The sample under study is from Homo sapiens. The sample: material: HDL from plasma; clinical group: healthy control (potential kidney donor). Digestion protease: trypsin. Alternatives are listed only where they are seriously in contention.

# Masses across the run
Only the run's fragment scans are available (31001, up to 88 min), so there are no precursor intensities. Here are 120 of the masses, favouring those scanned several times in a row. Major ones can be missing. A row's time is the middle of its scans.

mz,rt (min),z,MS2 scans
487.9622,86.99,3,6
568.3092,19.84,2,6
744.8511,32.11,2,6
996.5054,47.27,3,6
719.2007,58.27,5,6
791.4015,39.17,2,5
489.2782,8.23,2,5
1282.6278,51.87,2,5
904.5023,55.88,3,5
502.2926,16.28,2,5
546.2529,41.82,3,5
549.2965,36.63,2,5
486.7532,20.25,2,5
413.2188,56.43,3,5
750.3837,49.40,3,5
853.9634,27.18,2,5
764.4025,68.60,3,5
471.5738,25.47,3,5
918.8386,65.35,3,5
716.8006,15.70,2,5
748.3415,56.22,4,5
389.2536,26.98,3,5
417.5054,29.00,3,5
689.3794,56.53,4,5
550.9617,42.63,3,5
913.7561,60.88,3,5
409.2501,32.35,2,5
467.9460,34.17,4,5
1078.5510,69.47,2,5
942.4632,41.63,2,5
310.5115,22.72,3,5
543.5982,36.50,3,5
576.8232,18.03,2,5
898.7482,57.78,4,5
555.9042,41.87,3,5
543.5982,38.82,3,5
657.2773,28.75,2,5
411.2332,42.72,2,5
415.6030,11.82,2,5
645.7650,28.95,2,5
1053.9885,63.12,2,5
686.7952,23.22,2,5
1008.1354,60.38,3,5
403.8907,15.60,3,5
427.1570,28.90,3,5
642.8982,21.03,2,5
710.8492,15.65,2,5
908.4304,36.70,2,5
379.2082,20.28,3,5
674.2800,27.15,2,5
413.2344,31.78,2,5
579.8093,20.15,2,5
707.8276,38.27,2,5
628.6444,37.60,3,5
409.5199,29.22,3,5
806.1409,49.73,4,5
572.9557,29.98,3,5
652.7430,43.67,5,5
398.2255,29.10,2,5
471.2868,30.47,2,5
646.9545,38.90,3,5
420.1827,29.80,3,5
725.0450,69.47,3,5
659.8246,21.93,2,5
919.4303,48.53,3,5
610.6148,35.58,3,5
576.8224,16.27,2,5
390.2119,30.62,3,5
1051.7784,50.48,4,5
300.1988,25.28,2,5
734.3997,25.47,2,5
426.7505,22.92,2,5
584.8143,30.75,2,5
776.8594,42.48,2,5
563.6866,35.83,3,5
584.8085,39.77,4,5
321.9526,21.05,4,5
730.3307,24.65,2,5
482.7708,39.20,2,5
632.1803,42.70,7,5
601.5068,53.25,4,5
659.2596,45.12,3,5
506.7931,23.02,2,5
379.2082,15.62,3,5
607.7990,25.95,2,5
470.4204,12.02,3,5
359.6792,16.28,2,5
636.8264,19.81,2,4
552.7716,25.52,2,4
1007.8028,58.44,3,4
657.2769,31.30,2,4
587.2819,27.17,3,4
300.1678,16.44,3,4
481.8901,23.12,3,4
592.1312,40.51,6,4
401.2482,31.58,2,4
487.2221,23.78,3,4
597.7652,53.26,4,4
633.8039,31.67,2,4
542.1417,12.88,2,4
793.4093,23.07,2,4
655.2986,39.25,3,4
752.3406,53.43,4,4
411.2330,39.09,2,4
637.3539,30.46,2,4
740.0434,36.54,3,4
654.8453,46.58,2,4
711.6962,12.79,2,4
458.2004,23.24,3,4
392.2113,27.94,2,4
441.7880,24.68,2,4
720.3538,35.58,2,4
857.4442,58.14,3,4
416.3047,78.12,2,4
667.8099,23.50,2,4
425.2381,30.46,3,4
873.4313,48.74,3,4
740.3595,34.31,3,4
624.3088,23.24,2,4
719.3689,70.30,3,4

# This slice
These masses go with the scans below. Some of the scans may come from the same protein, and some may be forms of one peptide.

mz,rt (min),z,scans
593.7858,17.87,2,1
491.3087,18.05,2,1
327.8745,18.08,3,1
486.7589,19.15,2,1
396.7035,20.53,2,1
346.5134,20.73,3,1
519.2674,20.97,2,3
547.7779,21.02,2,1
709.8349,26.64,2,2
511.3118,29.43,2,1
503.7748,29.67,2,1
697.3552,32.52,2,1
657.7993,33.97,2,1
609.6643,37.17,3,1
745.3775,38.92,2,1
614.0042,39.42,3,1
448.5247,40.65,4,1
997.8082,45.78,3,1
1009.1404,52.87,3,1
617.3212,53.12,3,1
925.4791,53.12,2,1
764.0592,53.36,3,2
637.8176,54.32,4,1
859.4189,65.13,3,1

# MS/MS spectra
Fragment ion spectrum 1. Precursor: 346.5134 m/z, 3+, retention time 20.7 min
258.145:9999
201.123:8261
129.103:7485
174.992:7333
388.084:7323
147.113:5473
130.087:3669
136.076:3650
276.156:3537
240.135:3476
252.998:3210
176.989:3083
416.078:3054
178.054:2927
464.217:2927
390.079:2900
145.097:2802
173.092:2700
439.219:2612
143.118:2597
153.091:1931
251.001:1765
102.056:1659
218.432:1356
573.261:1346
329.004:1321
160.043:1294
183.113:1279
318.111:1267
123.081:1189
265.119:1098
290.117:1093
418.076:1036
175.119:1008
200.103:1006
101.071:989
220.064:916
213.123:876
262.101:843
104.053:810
Best match: TAAQNLYEK (prob. 0.98)
Annotation: y1 = 147.113; y2 = 276.156; y3 = 439.219; b2 = 173.092; y1-H2O = 129.103; y1-NH3 = 130.087; y2-H2O = 258.145; a2 = 145.097; immonium Q = 101.071; immonium E = 102.056; immonium Y = 136.076

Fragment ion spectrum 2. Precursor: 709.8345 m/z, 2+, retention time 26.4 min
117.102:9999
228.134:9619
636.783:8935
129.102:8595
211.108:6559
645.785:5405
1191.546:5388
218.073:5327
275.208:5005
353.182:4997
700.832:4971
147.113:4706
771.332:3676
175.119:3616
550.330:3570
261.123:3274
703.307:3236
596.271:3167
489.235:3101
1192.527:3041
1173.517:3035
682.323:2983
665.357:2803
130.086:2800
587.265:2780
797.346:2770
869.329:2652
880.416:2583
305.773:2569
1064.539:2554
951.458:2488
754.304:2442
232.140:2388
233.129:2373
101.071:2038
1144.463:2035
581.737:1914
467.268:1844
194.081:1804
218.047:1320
Best match: unknown

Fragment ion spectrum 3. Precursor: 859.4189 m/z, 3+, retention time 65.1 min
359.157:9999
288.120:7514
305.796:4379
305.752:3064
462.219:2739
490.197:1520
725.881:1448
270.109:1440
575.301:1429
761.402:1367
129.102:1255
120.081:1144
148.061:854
Best match: [Formyl]-STAAMSTYTGIFTDQVLSVLKGEE (prob. 0.40)
Annotation: y1 = 148.061; y4 = 462.219; y5 = 575.301; y7 = 761.402; b3 = 288.120; b4 = 359.157; b5 = 490.197; b3-H2O = 270.109; immonium F = 120.081

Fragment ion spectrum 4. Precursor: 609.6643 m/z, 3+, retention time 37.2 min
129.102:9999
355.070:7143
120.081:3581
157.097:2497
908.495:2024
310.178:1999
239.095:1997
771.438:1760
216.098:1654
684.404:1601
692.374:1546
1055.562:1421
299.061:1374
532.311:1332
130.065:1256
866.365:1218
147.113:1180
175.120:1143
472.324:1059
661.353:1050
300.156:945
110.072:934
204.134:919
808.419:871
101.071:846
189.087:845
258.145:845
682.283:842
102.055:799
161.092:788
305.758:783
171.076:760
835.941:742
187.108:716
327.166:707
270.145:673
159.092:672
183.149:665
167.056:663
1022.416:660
Best match: GVTSVSQIFHSPDLAIR (prob. 0.99)
Annotation: y1 = 175.120; y4 = 472.324; y6 = 684.404; y7 = 771.438; y8 = 908.495; y9 = 1055.562; y12++ = 692.374; y15++ = 835.941; b2 = 157.097; b3 = 258.145; b4-H2O = 327.166; a2 = 129.102; int(TS-CO) = 161.092; int(TS-H2O) = 171.076; int(SV) = 187.108; int(TS) = 189.087; int(SQ) = 216.098; int(DLA) = 300.156; immonium Q = 101.071; immonium H = 110.072; immonium F = 120.081

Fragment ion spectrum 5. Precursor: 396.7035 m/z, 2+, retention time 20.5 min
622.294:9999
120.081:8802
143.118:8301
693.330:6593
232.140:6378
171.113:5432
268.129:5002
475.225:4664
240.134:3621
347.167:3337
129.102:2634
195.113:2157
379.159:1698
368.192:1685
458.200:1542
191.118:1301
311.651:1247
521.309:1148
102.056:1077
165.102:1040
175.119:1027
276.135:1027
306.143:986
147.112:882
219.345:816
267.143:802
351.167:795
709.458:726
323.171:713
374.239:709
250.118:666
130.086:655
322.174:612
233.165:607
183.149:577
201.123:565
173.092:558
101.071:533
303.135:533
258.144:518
Best match: VAFQDGR (prob. 0.99)
Annotation: y1 = 175.119; y2 = 232.140; y3 = 347.167; y4 = 475.225; y5 = 622.294; y5++ = 311.651; y6 = 693.330; b2 = 171.113; y4-NH3 = 458.200; y5-NH3++ = 303.135; a2 = 143.118; int(FQ) = 276.135; immonium Q = 101.071; immonium F = 120.081

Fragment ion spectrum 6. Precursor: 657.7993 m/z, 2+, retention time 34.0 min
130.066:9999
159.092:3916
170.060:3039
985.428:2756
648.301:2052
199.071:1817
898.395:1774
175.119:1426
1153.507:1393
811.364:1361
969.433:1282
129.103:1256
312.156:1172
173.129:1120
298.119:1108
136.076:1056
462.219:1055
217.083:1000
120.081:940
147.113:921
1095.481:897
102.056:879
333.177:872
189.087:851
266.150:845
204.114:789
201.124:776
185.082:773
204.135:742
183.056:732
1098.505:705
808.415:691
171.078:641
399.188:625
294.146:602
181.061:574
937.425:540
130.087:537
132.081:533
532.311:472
Best match: ESLSSYWES[Formyl]AK (prob. 0.90)
Annotation: y1 = 147.113; y3 = 333.177; y4 = 462.219; y5 = 648.301; y6 = 811.364; y7 = 898.395; y8 = 985.428; y9 = 1098.505; b2 = 217.083; y1-H2O = 129.103; y1-NH3 = 130.087; y2-NH3 = 201.124; b2-H2O = 199.071; b3-H2O = 312.156; b4-H2O = 399.188; a1 = 102.056; a2 = 189.087; immonium Y = 136.076; immonium W = 159.092

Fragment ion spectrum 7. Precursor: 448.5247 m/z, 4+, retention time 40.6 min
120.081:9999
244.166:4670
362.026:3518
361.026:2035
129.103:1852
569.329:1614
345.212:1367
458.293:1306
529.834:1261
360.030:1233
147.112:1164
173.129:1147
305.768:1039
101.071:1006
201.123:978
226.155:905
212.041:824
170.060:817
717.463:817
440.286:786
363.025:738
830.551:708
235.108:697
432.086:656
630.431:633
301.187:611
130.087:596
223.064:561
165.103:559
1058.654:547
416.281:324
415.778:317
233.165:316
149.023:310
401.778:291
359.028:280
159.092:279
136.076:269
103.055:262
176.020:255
Best match: KKLFLSLLDFQITPK (prob. 0.99)
Annotation: y1 = 147.112; y2 = 244.166; y3 = 345.212; y4 = 458.293; b2++ = 129.103; b5 = 630.431; b6 = 717.463; b7 = 830.551; b7++ = 415.778; b9 = 1058.654; b9++ = 529.834; y1-NH3 = 130.087; y2-H2O = 226.155; y4-H2O = 440.286; y5-NH3 = 569.329; int(LS-CO) = 173.129; int(LS) = 201.123; immonium Q = 101.071; immonium F = 120.081; b7++ iso1 = 416.281

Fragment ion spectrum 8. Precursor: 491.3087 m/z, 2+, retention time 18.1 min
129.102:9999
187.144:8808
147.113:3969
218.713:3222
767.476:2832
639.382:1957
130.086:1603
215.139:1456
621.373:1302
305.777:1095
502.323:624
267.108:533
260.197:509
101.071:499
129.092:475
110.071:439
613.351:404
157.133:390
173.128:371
Best match: TIKHELLK (prob. 0.99)
Annotation: y1 = 147.113; y2 = 260.197; y4 = 502.323; y5 = 639.382; y6 = 767.476; b2 = 215.139; y1-H2O = 129.102; y1-NH3 = 130.086; y5-H2O = 621.373; a2 = 187.144; int(HE) = 267.108; immonium H = 110.071

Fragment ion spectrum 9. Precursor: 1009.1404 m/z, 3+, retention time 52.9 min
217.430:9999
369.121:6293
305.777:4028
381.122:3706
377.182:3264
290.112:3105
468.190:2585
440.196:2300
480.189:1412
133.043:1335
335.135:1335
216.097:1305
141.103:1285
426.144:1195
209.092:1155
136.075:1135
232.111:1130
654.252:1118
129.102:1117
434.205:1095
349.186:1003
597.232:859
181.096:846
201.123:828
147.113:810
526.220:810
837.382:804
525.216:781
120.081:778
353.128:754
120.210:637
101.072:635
Best match: none found

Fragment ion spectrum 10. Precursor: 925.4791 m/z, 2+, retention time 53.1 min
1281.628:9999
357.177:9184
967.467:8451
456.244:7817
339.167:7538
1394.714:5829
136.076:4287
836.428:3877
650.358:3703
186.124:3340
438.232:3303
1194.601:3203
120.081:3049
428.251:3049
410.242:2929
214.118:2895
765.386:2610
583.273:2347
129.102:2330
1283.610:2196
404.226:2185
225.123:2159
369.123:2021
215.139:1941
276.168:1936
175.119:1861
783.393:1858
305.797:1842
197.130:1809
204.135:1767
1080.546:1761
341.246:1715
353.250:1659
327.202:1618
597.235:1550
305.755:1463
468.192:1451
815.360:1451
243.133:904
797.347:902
Best match: EINVISNIMADFVQTR (prob. 0.99)
Annotation: y1 = 175.119; y2 = 276.168; y3 = 404.226; y5 = 650.358; y6 = 765.386; y7 = 836.428; y8 = 967.467; y9 = 1080.546; y10 = 1194.601; y11 = 1281.628; y12 = 1394.714; b2 = 243.133; b3 = 357.177; b4 = 456.244; b2-H2O = 225.123; b3-H2O = 339.167; b4-H2O = 438.232; a2 = 215.139; a4 = 428.251; int(NV-CO) = 186.124; int(NV) = 214.118; int(INV) = 327.202; immonium F = 120.081

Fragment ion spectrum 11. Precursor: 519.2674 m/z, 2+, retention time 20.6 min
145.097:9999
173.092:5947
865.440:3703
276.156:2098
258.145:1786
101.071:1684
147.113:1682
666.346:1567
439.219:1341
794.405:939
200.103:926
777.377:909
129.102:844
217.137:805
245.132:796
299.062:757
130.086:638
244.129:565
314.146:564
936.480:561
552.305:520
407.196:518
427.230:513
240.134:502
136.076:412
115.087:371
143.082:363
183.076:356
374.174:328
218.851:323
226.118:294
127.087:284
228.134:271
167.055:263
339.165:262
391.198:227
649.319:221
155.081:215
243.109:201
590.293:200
The same neutral mass as scan 1, at another charge and at about the same time. The peaks in common include that scan's b2, y1, y2 and y3.
Best match: TAAQNLYEK (prob. 0.99)
Annotation: y1 = 147.113; y2 = 276.156; y3 = 439.219; y4 = 552.305; y5 = 666.346; y6 = 794.405; y7 = 865.440; y8 = 936.480; b2 = 173.092; b3 = 244.129; y1-H2O = 129.102; y1-NH3 = 130.086; y2-H2O = 258.145; y5-NH3 = 649.319; y6-NH3 = 777.377; b2-H2O = 155.081; b3-H2O = 226.118; a2 = 145.097; int(AA-CO) = 115.087; int(AA) = 143.082; int(AQ) = 200.103; int(NL) = 228.134; int(QN) = 243.109; int(AQN) = 314.146; int(NLY) = 391.198; int(AQNL) = 427.230; immonium Q = 101.071; immonium Y = 136.076

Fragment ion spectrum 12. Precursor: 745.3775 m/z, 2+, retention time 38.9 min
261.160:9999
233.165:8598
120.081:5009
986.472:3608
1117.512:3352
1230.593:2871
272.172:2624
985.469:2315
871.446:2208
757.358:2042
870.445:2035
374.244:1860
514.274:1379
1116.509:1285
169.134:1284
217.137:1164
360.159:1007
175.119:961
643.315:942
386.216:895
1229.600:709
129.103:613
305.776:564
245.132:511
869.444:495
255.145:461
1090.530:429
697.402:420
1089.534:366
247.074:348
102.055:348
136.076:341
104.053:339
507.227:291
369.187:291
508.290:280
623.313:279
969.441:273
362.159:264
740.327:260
Best match: IFLMDLNEQNPR (prob. 0.99)
Annotation: y1 = 175.119; y2 = 272.172; y3 = 386.216; y4 = 514.274; y5 = 643.315; y6 = 757.358; y7 = 870.445; y8 = 985.469; y9 = 1116.509; y10 = 1229.600; b2 = 261.160; b3 = 374.244; y2-NH3 = 255.145; y3-NH3 = 369.187; y6-NH3 = 740.327; a2 = 233.165; int(LM-CO) = 217.137; int(LM) = 245.132; int(MD) = 247.074; int(LMD) = 360.159; int(FLMD) = 507.227; immonium E = 102.055; immonium M = 104.053; immonium F = 120.081; y7 iso1 = 871.446

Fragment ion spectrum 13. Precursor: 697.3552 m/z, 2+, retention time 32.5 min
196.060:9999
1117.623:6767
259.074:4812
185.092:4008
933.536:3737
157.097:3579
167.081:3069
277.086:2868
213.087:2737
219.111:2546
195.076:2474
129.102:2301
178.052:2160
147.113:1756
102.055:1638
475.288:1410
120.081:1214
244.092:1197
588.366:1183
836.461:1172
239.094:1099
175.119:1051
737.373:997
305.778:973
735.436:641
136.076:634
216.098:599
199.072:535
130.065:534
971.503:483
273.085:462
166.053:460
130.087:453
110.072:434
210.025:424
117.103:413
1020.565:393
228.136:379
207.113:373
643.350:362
Best match: EM[Oxidation]PSPTFLTQVK (prob. 0.99)
Annotation: y1 = 147.113; y4 = 475.288; y5 = 588.366; y6 = 735.436; y8 = 933.536; y9 = 1020.565; y10 = 1117.623; b2 = 277.086; y1-H2O = 129.102; y1-NH3 = 130.087; b2-CH4SO = 213.087; b2-H2O = 259.074; a1 = 102.055; immonium F = 120.081

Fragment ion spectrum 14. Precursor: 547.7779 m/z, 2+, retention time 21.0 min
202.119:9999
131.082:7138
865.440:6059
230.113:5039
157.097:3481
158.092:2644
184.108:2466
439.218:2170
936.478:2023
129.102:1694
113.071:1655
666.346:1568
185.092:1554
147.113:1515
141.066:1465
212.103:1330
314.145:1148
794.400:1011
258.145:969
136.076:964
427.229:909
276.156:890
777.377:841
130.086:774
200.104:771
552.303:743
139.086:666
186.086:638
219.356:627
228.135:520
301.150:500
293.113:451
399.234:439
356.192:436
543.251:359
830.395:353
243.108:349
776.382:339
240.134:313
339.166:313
Relative to scan 11, the neutral mass is about 57.02 Da heavier. Recurring here: that scan's y1, y2, y3, y4, y5, y6, y7 and y8. Shifted by that mass: that scan's b2 to 230.113, b3 to 301.150.
Best match: [Carbamidomethyl]-TAAQNLYEK (prob. 0.85)
Annotation: y1 = 147.113; y2 = 276.156; y3 = 439.218; y4 = 552.303; y5 = 666.346; y6 = 794.400; y7 = 865.440; y8 = 936.478; b2 = 230.113; b3 = 301.150; b5 = 543.251; y1-H2O = 129.102; y1-NH3 = 130.086; y2-H2O = 258.145; y6-NH3 = 777.377; b2-H2O = 212.103; a1 = 131.082; a2 = 202.119; int(AQ) = 200.104; int(NL) = 228.135; int(QN) = 243.108; int(YE) = 293.113; int(AQN) = 314.145; int(QNL) = 356.192; int(AQNL) = 427.229; immonium Y = 136.076

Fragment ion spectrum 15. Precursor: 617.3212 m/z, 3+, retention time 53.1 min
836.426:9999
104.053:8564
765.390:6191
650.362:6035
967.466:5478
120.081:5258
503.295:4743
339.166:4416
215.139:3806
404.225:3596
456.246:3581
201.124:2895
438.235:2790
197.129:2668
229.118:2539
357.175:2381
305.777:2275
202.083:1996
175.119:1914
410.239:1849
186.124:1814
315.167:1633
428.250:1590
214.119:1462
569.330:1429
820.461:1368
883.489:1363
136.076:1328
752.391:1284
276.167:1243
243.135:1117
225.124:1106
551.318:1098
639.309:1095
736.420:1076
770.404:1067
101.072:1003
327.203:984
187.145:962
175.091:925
Same neutral mass as scan 10, at another charge and at about the same time. The peaks in common include that scan's b4, y1, y2, y3, y5, y6, y7 and y8.
Best match: EINVISNIMADFVQTR (prob. 0.99)
Annotation: y1 = 175.119; y2 = 276.167; y3 = 404.225; y4 = 503.295; y5 = 650.362; y6 = 765.390; y7 = 836.426; y8 = 967.466; b2 = 243.135; b3 = 357.175; b4 = 456.246; b5 = 569.330; b7 = 770.404; b8 = 883.489; b2-H2O = 225.124; b3-H2O = 339.166; b4-H2O = 438.235; b5-H2O = 551.318; b7-H2O = 752.391; a2 = 215.139; a4 = 428.250; int(NV-CO) = 186.124; int(IS) = 201.124; int(SN) = 202.083; int(NV) = 214.119; int(ISN) = 315.167; int(INV) = 327.203; immonium Q = 101.072; immonium M = 104.053; immonium F = 120.081

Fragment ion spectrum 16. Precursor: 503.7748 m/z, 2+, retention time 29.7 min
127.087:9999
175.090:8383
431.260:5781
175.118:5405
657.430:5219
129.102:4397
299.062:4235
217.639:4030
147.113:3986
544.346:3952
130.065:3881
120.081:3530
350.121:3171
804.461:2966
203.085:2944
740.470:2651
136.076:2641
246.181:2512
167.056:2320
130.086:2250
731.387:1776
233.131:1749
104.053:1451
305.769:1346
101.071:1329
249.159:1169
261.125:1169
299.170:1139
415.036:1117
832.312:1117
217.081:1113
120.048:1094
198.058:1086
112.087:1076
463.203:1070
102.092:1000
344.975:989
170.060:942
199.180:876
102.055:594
Best match: AMM[Oxidation]LLGQVK (prob. 0.99)
Annotation: y1 = 147.113; y2 = 246.181; y4 = 431.260; y5 = 544.346; y6 = 657.430; y7 = 804.461; b2 = 203.085; b3 = 350.121; b4 = 463.203; y1-H2O = 129.102; y1-NH3 = 130.086; y7-CH4SO = 740.470; a2 = 175.090; int(M[Oxidation]L-CO) = 233.131; int(M[Oxidation]L) = 261.125; int(LGQ) = 299.170; immonium Q = 101.071; immonium M = 104.053

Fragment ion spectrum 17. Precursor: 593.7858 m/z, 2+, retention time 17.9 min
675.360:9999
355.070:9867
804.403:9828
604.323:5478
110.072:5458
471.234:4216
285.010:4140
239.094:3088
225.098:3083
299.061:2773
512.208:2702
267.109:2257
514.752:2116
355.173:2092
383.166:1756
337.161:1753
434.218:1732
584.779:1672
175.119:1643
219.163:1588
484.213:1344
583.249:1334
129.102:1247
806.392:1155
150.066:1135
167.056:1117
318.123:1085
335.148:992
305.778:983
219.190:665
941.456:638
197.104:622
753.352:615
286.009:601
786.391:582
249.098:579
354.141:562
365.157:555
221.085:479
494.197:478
Best match: GTSHEAGIVC[Carbamidomethyl]R (prob. 0.99)
Annotation: y1 = 175.119; y2 = 335.148; y3 = 434.218; y5 = 604.323; y6 = 675.360; y7 = 804.403; y8 = 941.456; y8++ = 471.234; y9++ = 514.752; b4 = 383.166; b5 = 512.208; b6 = 583.249; b8 = 753.352; y2-NH3 = 318.123; y7-H2O = 786.391; b4-H2O = 365.157; b5-H2O = 494.197; a4 = 355.173; a5 = 484.213; parent-H2O++ = 584.779; int(SH-CO) = 197.104; int(SH) = 225.098; int(HE-H2O) = 249.098; int(HE) = 267.109; int(SHE) = 354.141; immonium H = 110.072

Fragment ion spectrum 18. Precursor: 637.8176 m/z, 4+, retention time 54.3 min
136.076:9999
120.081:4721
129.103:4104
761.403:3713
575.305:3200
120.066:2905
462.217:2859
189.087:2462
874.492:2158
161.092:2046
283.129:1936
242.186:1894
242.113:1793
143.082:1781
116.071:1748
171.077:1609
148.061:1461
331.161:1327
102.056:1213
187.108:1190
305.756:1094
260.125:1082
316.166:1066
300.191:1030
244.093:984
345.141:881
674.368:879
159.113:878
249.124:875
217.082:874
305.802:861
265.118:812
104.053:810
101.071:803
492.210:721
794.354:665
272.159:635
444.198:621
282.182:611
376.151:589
Best match: STAAMSTYTGIFTDQVLSVLKGEE (prob. 0.90)
Annotation: y1 = 148.061; y4 = 462.217; y5 = 575.305; y6 = 674.368; y7 = 761.403; y8 = 874.492; b2 = 189.087; b3 = 260.125; b4 = 331.161; b2-H2O = 171.077; b3-H2O = 242.113; b5-H2O = 444.198; a2 = 161.092; int(AA) = 143.082; int(SV-CO) = 159.113; int(SV) = 187.108; int(TD) = 217.082; int(LK) = 242.186; int(DQ) = 244.093; int(FT) = 249.124; int(TY) = 265.118; int(TGI) = 272.159; int(VLS-H2O) = 282.182; int(VLS) = 300.191; int(TDQ) = 345.141; int(FTDQ) = 492.210; immonium Q = 101.071; immonium E = 102.056; immonium M = 104.053; immonium F = 120.081; immonium Y = 136.076

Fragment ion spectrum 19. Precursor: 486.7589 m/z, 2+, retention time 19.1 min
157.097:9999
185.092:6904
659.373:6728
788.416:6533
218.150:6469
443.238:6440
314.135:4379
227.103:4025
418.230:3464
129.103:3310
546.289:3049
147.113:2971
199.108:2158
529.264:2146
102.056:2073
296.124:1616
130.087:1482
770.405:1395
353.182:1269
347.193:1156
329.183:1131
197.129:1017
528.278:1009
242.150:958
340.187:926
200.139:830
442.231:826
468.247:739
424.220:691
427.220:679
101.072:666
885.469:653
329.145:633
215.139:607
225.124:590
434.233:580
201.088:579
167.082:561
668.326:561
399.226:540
Best match: EPIQASTAR (prob. 0.40); alternatively SSPRPTAEK (prob. 0.05)
Annotation (top candidate): y4 = 434.233; b2 = 227.103; b3 = 340.187; b4 = 468.247; a1 = 102.056; a2 = 199.108; immonium Q = 101.072
Another precursor seems to contribute: SPELQAEAK (2+), giving y1 = 147.113; b2 = 185.092; y2 = 218.150; b3 = 314.135; y3 = 347.193; y4 = 418.230; b4 = 427.220; y5 = 546.289; y6 = 659.373; y7 = 788.416; y8 = 885.469

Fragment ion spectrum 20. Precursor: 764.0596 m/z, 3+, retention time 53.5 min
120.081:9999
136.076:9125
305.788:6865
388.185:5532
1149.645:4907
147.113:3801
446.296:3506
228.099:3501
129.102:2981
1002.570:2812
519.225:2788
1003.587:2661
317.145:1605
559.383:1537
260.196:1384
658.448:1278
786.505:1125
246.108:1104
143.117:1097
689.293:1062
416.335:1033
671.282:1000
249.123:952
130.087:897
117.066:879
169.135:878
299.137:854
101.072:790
Best match: [Carbamidomethyl]-STAAMSTYTGIFTDQVLSVLK (prob. 0.75)
Annotation: y1 = 147.113; y2 = 260.196; y4 = 446.296; y5 = 559.383; y6 = 658.448; y7 = 786.505; y9 = 1002.570; y10 = 1149.645; b2 = 246.108; b3 = 317.145; b4 = 388.185; b5 = 519.225; y1-H2O = 129.102; y1-NH3 = 130.087; b2-H2O = 228.099; b3-H2O = 299.137; b7-H2O = 689.293; a1 = 117.066; int(FT) = 249.123; immonium Q = 101.072; immonium F = 120.081; immonium Y = 136.076

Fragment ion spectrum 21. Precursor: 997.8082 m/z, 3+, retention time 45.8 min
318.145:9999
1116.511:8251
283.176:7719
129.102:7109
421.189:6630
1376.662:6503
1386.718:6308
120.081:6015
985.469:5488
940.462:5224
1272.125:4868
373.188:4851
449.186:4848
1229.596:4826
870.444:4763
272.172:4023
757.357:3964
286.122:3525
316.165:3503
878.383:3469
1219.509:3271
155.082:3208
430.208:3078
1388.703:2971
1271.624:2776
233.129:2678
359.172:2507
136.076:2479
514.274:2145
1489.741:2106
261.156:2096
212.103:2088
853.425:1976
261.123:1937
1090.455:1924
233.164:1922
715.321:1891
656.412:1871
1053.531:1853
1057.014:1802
Best match: YPGMPNFAPDEPGKIFLMDLNEQNPR isolated at M+1 (prob. 0.95)
Annotation: y2 = 272.172; y4 = 514.274; y6 = 757.357; y7 = 870.444; y8 = 985.469; y9 = 1116.511; y10 = 1229.596; y11 = 1376.662; y12 = 1489.741; y18++ = 1057.014; y22++ = 1271.624; b2 = 261.123; b3 = 318.145; b4 = 449.186; b8 = 878.383; b11 = 1219.509; a2 = 233.129; a4 = 421.189; int(PG) = 155.082; int(PN) = 212.103; int(PGK) = 283.176; int(PGM) = 286.122; int(FAP) = 316.165; int(PNF) = 359.172; int(PNFA) = 430.208; int(PGKIFL) = 656.412; immonium F = 120.081; immonium Y = 136.076; y22++ iso1 = 1272.125

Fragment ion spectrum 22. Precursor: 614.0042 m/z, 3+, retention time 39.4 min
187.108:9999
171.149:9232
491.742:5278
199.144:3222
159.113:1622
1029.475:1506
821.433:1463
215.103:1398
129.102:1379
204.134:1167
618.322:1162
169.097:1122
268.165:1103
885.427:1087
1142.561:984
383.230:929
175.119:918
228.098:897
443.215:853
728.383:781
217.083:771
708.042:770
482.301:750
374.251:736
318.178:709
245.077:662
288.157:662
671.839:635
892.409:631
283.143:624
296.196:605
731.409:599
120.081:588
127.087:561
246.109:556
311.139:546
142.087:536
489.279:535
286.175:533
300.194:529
Best match: VVSVLTVLHQDW[Dioxidation]LNGK (prob. 0.85)
Annotation: y2 = 204.134; y3 = 318.178; y7 = 892.409; y8 = 1029.475; y9 = 1142.561; y11++ = 671.839; y12++ = 728.383; y14++ = 821.433; b2 = 199.144; b3 = 286.175; y1-H2O = 129.102; y2-NH3 = 187.108; b3-H2O = 268.165; a2 = 171.149; int(SVL) = 300.194

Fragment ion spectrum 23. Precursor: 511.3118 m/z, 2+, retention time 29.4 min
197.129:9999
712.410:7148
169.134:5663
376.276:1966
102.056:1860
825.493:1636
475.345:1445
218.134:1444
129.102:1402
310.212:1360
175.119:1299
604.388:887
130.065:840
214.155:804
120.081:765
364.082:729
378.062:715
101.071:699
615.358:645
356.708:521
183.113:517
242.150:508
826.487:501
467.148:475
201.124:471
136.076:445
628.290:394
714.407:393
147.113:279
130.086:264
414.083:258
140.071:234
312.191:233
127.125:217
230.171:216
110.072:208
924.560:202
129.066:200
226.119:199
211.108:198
Best match: VPIPLQQAR (prob. 0.95)
Annotation: y1 = 175.119; y5 = 615.358; y6 = 712.410; y6++ = 356.708; y7 = 825.493; b2 = 197.129; b3 = 310.212; a2 = 169.134; int(LQ-CO) = 214.155; int(LQ) = 242.150; immonium Q = 101.071

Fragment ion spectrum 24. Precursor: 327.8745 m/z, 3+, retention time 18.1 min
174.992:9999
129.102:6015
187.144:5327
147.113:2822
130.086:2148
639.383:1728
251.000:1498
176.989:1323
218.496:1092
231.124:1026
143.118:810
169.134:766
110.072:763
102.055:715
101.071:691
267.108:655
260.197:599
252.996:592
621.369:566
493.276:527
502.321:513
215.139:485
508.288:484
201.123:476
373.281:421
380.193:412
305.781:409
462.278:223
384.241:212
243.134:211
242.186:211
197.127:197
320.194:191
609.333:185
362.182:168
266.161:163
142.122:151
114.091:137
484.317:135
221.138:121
Same neutral mass as scan 8, at another charge and at about the same time. Shared peaks include scan 8's b2, y1, y2, y4 and y5.
Best match: TIKHELLK (prob. 0.99)
Annotation: y1 = 147.113; y2 = 260.197; y3 = 373.281; y3++ = 187.144; y4 = 502.321; y5 = 639.383; y5++ = 320.194; y6++ = 384.241; b2 = 215.139; b5 = 609.333; y1-H2O = 129.102; y1-NH3 = 130.086; y2-H2O = 242.186; y4-H2O = 484.317; y5-H2O = 621.369; b2-H2O = 197.127; b4-H2O = 462.278; int(HEL-H2O) = 362.182; int(HEL) = 380.193; int(HELL) = 493.276; int(IKHE) = 508.288; immonium E = 102.055; immonium H = 110.072

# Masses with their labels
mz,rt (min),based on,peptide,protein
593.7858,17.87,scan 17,GTSHEAGIVC[Carbamidomethyl]R,CETP
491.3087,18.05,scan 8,TIKHELLK,PON3
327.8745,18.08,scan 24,TIKHELLK,PON3
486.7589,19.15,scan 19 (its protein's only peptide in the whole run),EPIQASTAR (only a guess),"BRF1, if the peptide is right (rests on one peptide)"
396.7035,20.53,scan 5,VAFQDGR,CETP
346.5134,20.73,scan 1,TAAQNLYEK,APOC2
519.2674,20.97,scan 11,TAAQNLYEK,APOC2
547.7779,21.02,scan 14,[Carbamidomethyl]-TAAQNLYEK,APOC2
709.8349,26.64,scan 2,unlabelled,-
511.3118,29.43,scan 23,VPIPLQQAR,SYNE1
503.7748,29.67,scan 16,AMM[Oxidation]LLGQVK,CETP
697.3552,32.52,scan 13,EM[Oxidation]PSPTFLTQVK,APOC2
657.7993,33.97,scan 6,ESLSSYWES[Formyl]AK,APOC2
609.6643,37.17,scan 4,GVTSVSQIFHSPDLAIR,SERPING1
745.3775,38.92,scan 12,IFLMDLNEQNPR,PON3
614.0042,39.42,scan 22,VVSVLTVLHQDW[Dioxidation]LNGK,Immunoglobulin gamma-1 heavy chain (P0DOX5) (or a close relative)
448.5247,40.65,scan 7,KKLFLSLLDFQITPK,CETP
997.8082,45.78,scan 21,YPGMPNFAPDEPGKIFLMDLNEQNPR isolated at M+1,PON3
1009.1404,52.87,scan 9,unlabelled,-
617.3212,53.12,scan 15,EINVISNIMADFVQTR,CETP
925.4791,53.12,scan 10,EINVISNIMADFVQTR,CETP
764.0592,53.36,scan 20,[Carbamidomethyl]-STAAMSTYTGIFTDQVLSVLK (uncertain),"APOC2, if the peptide is right"
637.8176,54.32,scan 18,STAAMSTYTGIFTDQVLSVLKGEE,APOC2
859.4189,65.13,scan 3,[Formyl]-STAAMSTYTGIFTDQVLSVLKGEE (only a guess),"APOC2, if the peptide is right"

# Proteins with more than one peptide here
- Scans 1, 6, 11, 13, 14 and 18: 4 peptides of Apolipoprotein C-II (APOC2, P02655). These scans cover residues 30-61 and 78-101 of its 101 residues. Scans 3 and 20 may belong here too.
- Scans 5, 7, 10, 15, 16 and 17: 5 peptides of Cholesteryl ester transfer protein (CETP, P11597). These scans cover residues 21-31, 65-73, 203-218, 293-299 and 395-409 of its 493 residues.
- Scans 8, 12, 21 and 24: 3 peptides of Serum paraoxonase/lactonase 3 (PON3, Q15166). These scans cover residues 71-96 and 157-164 of its 354 residues.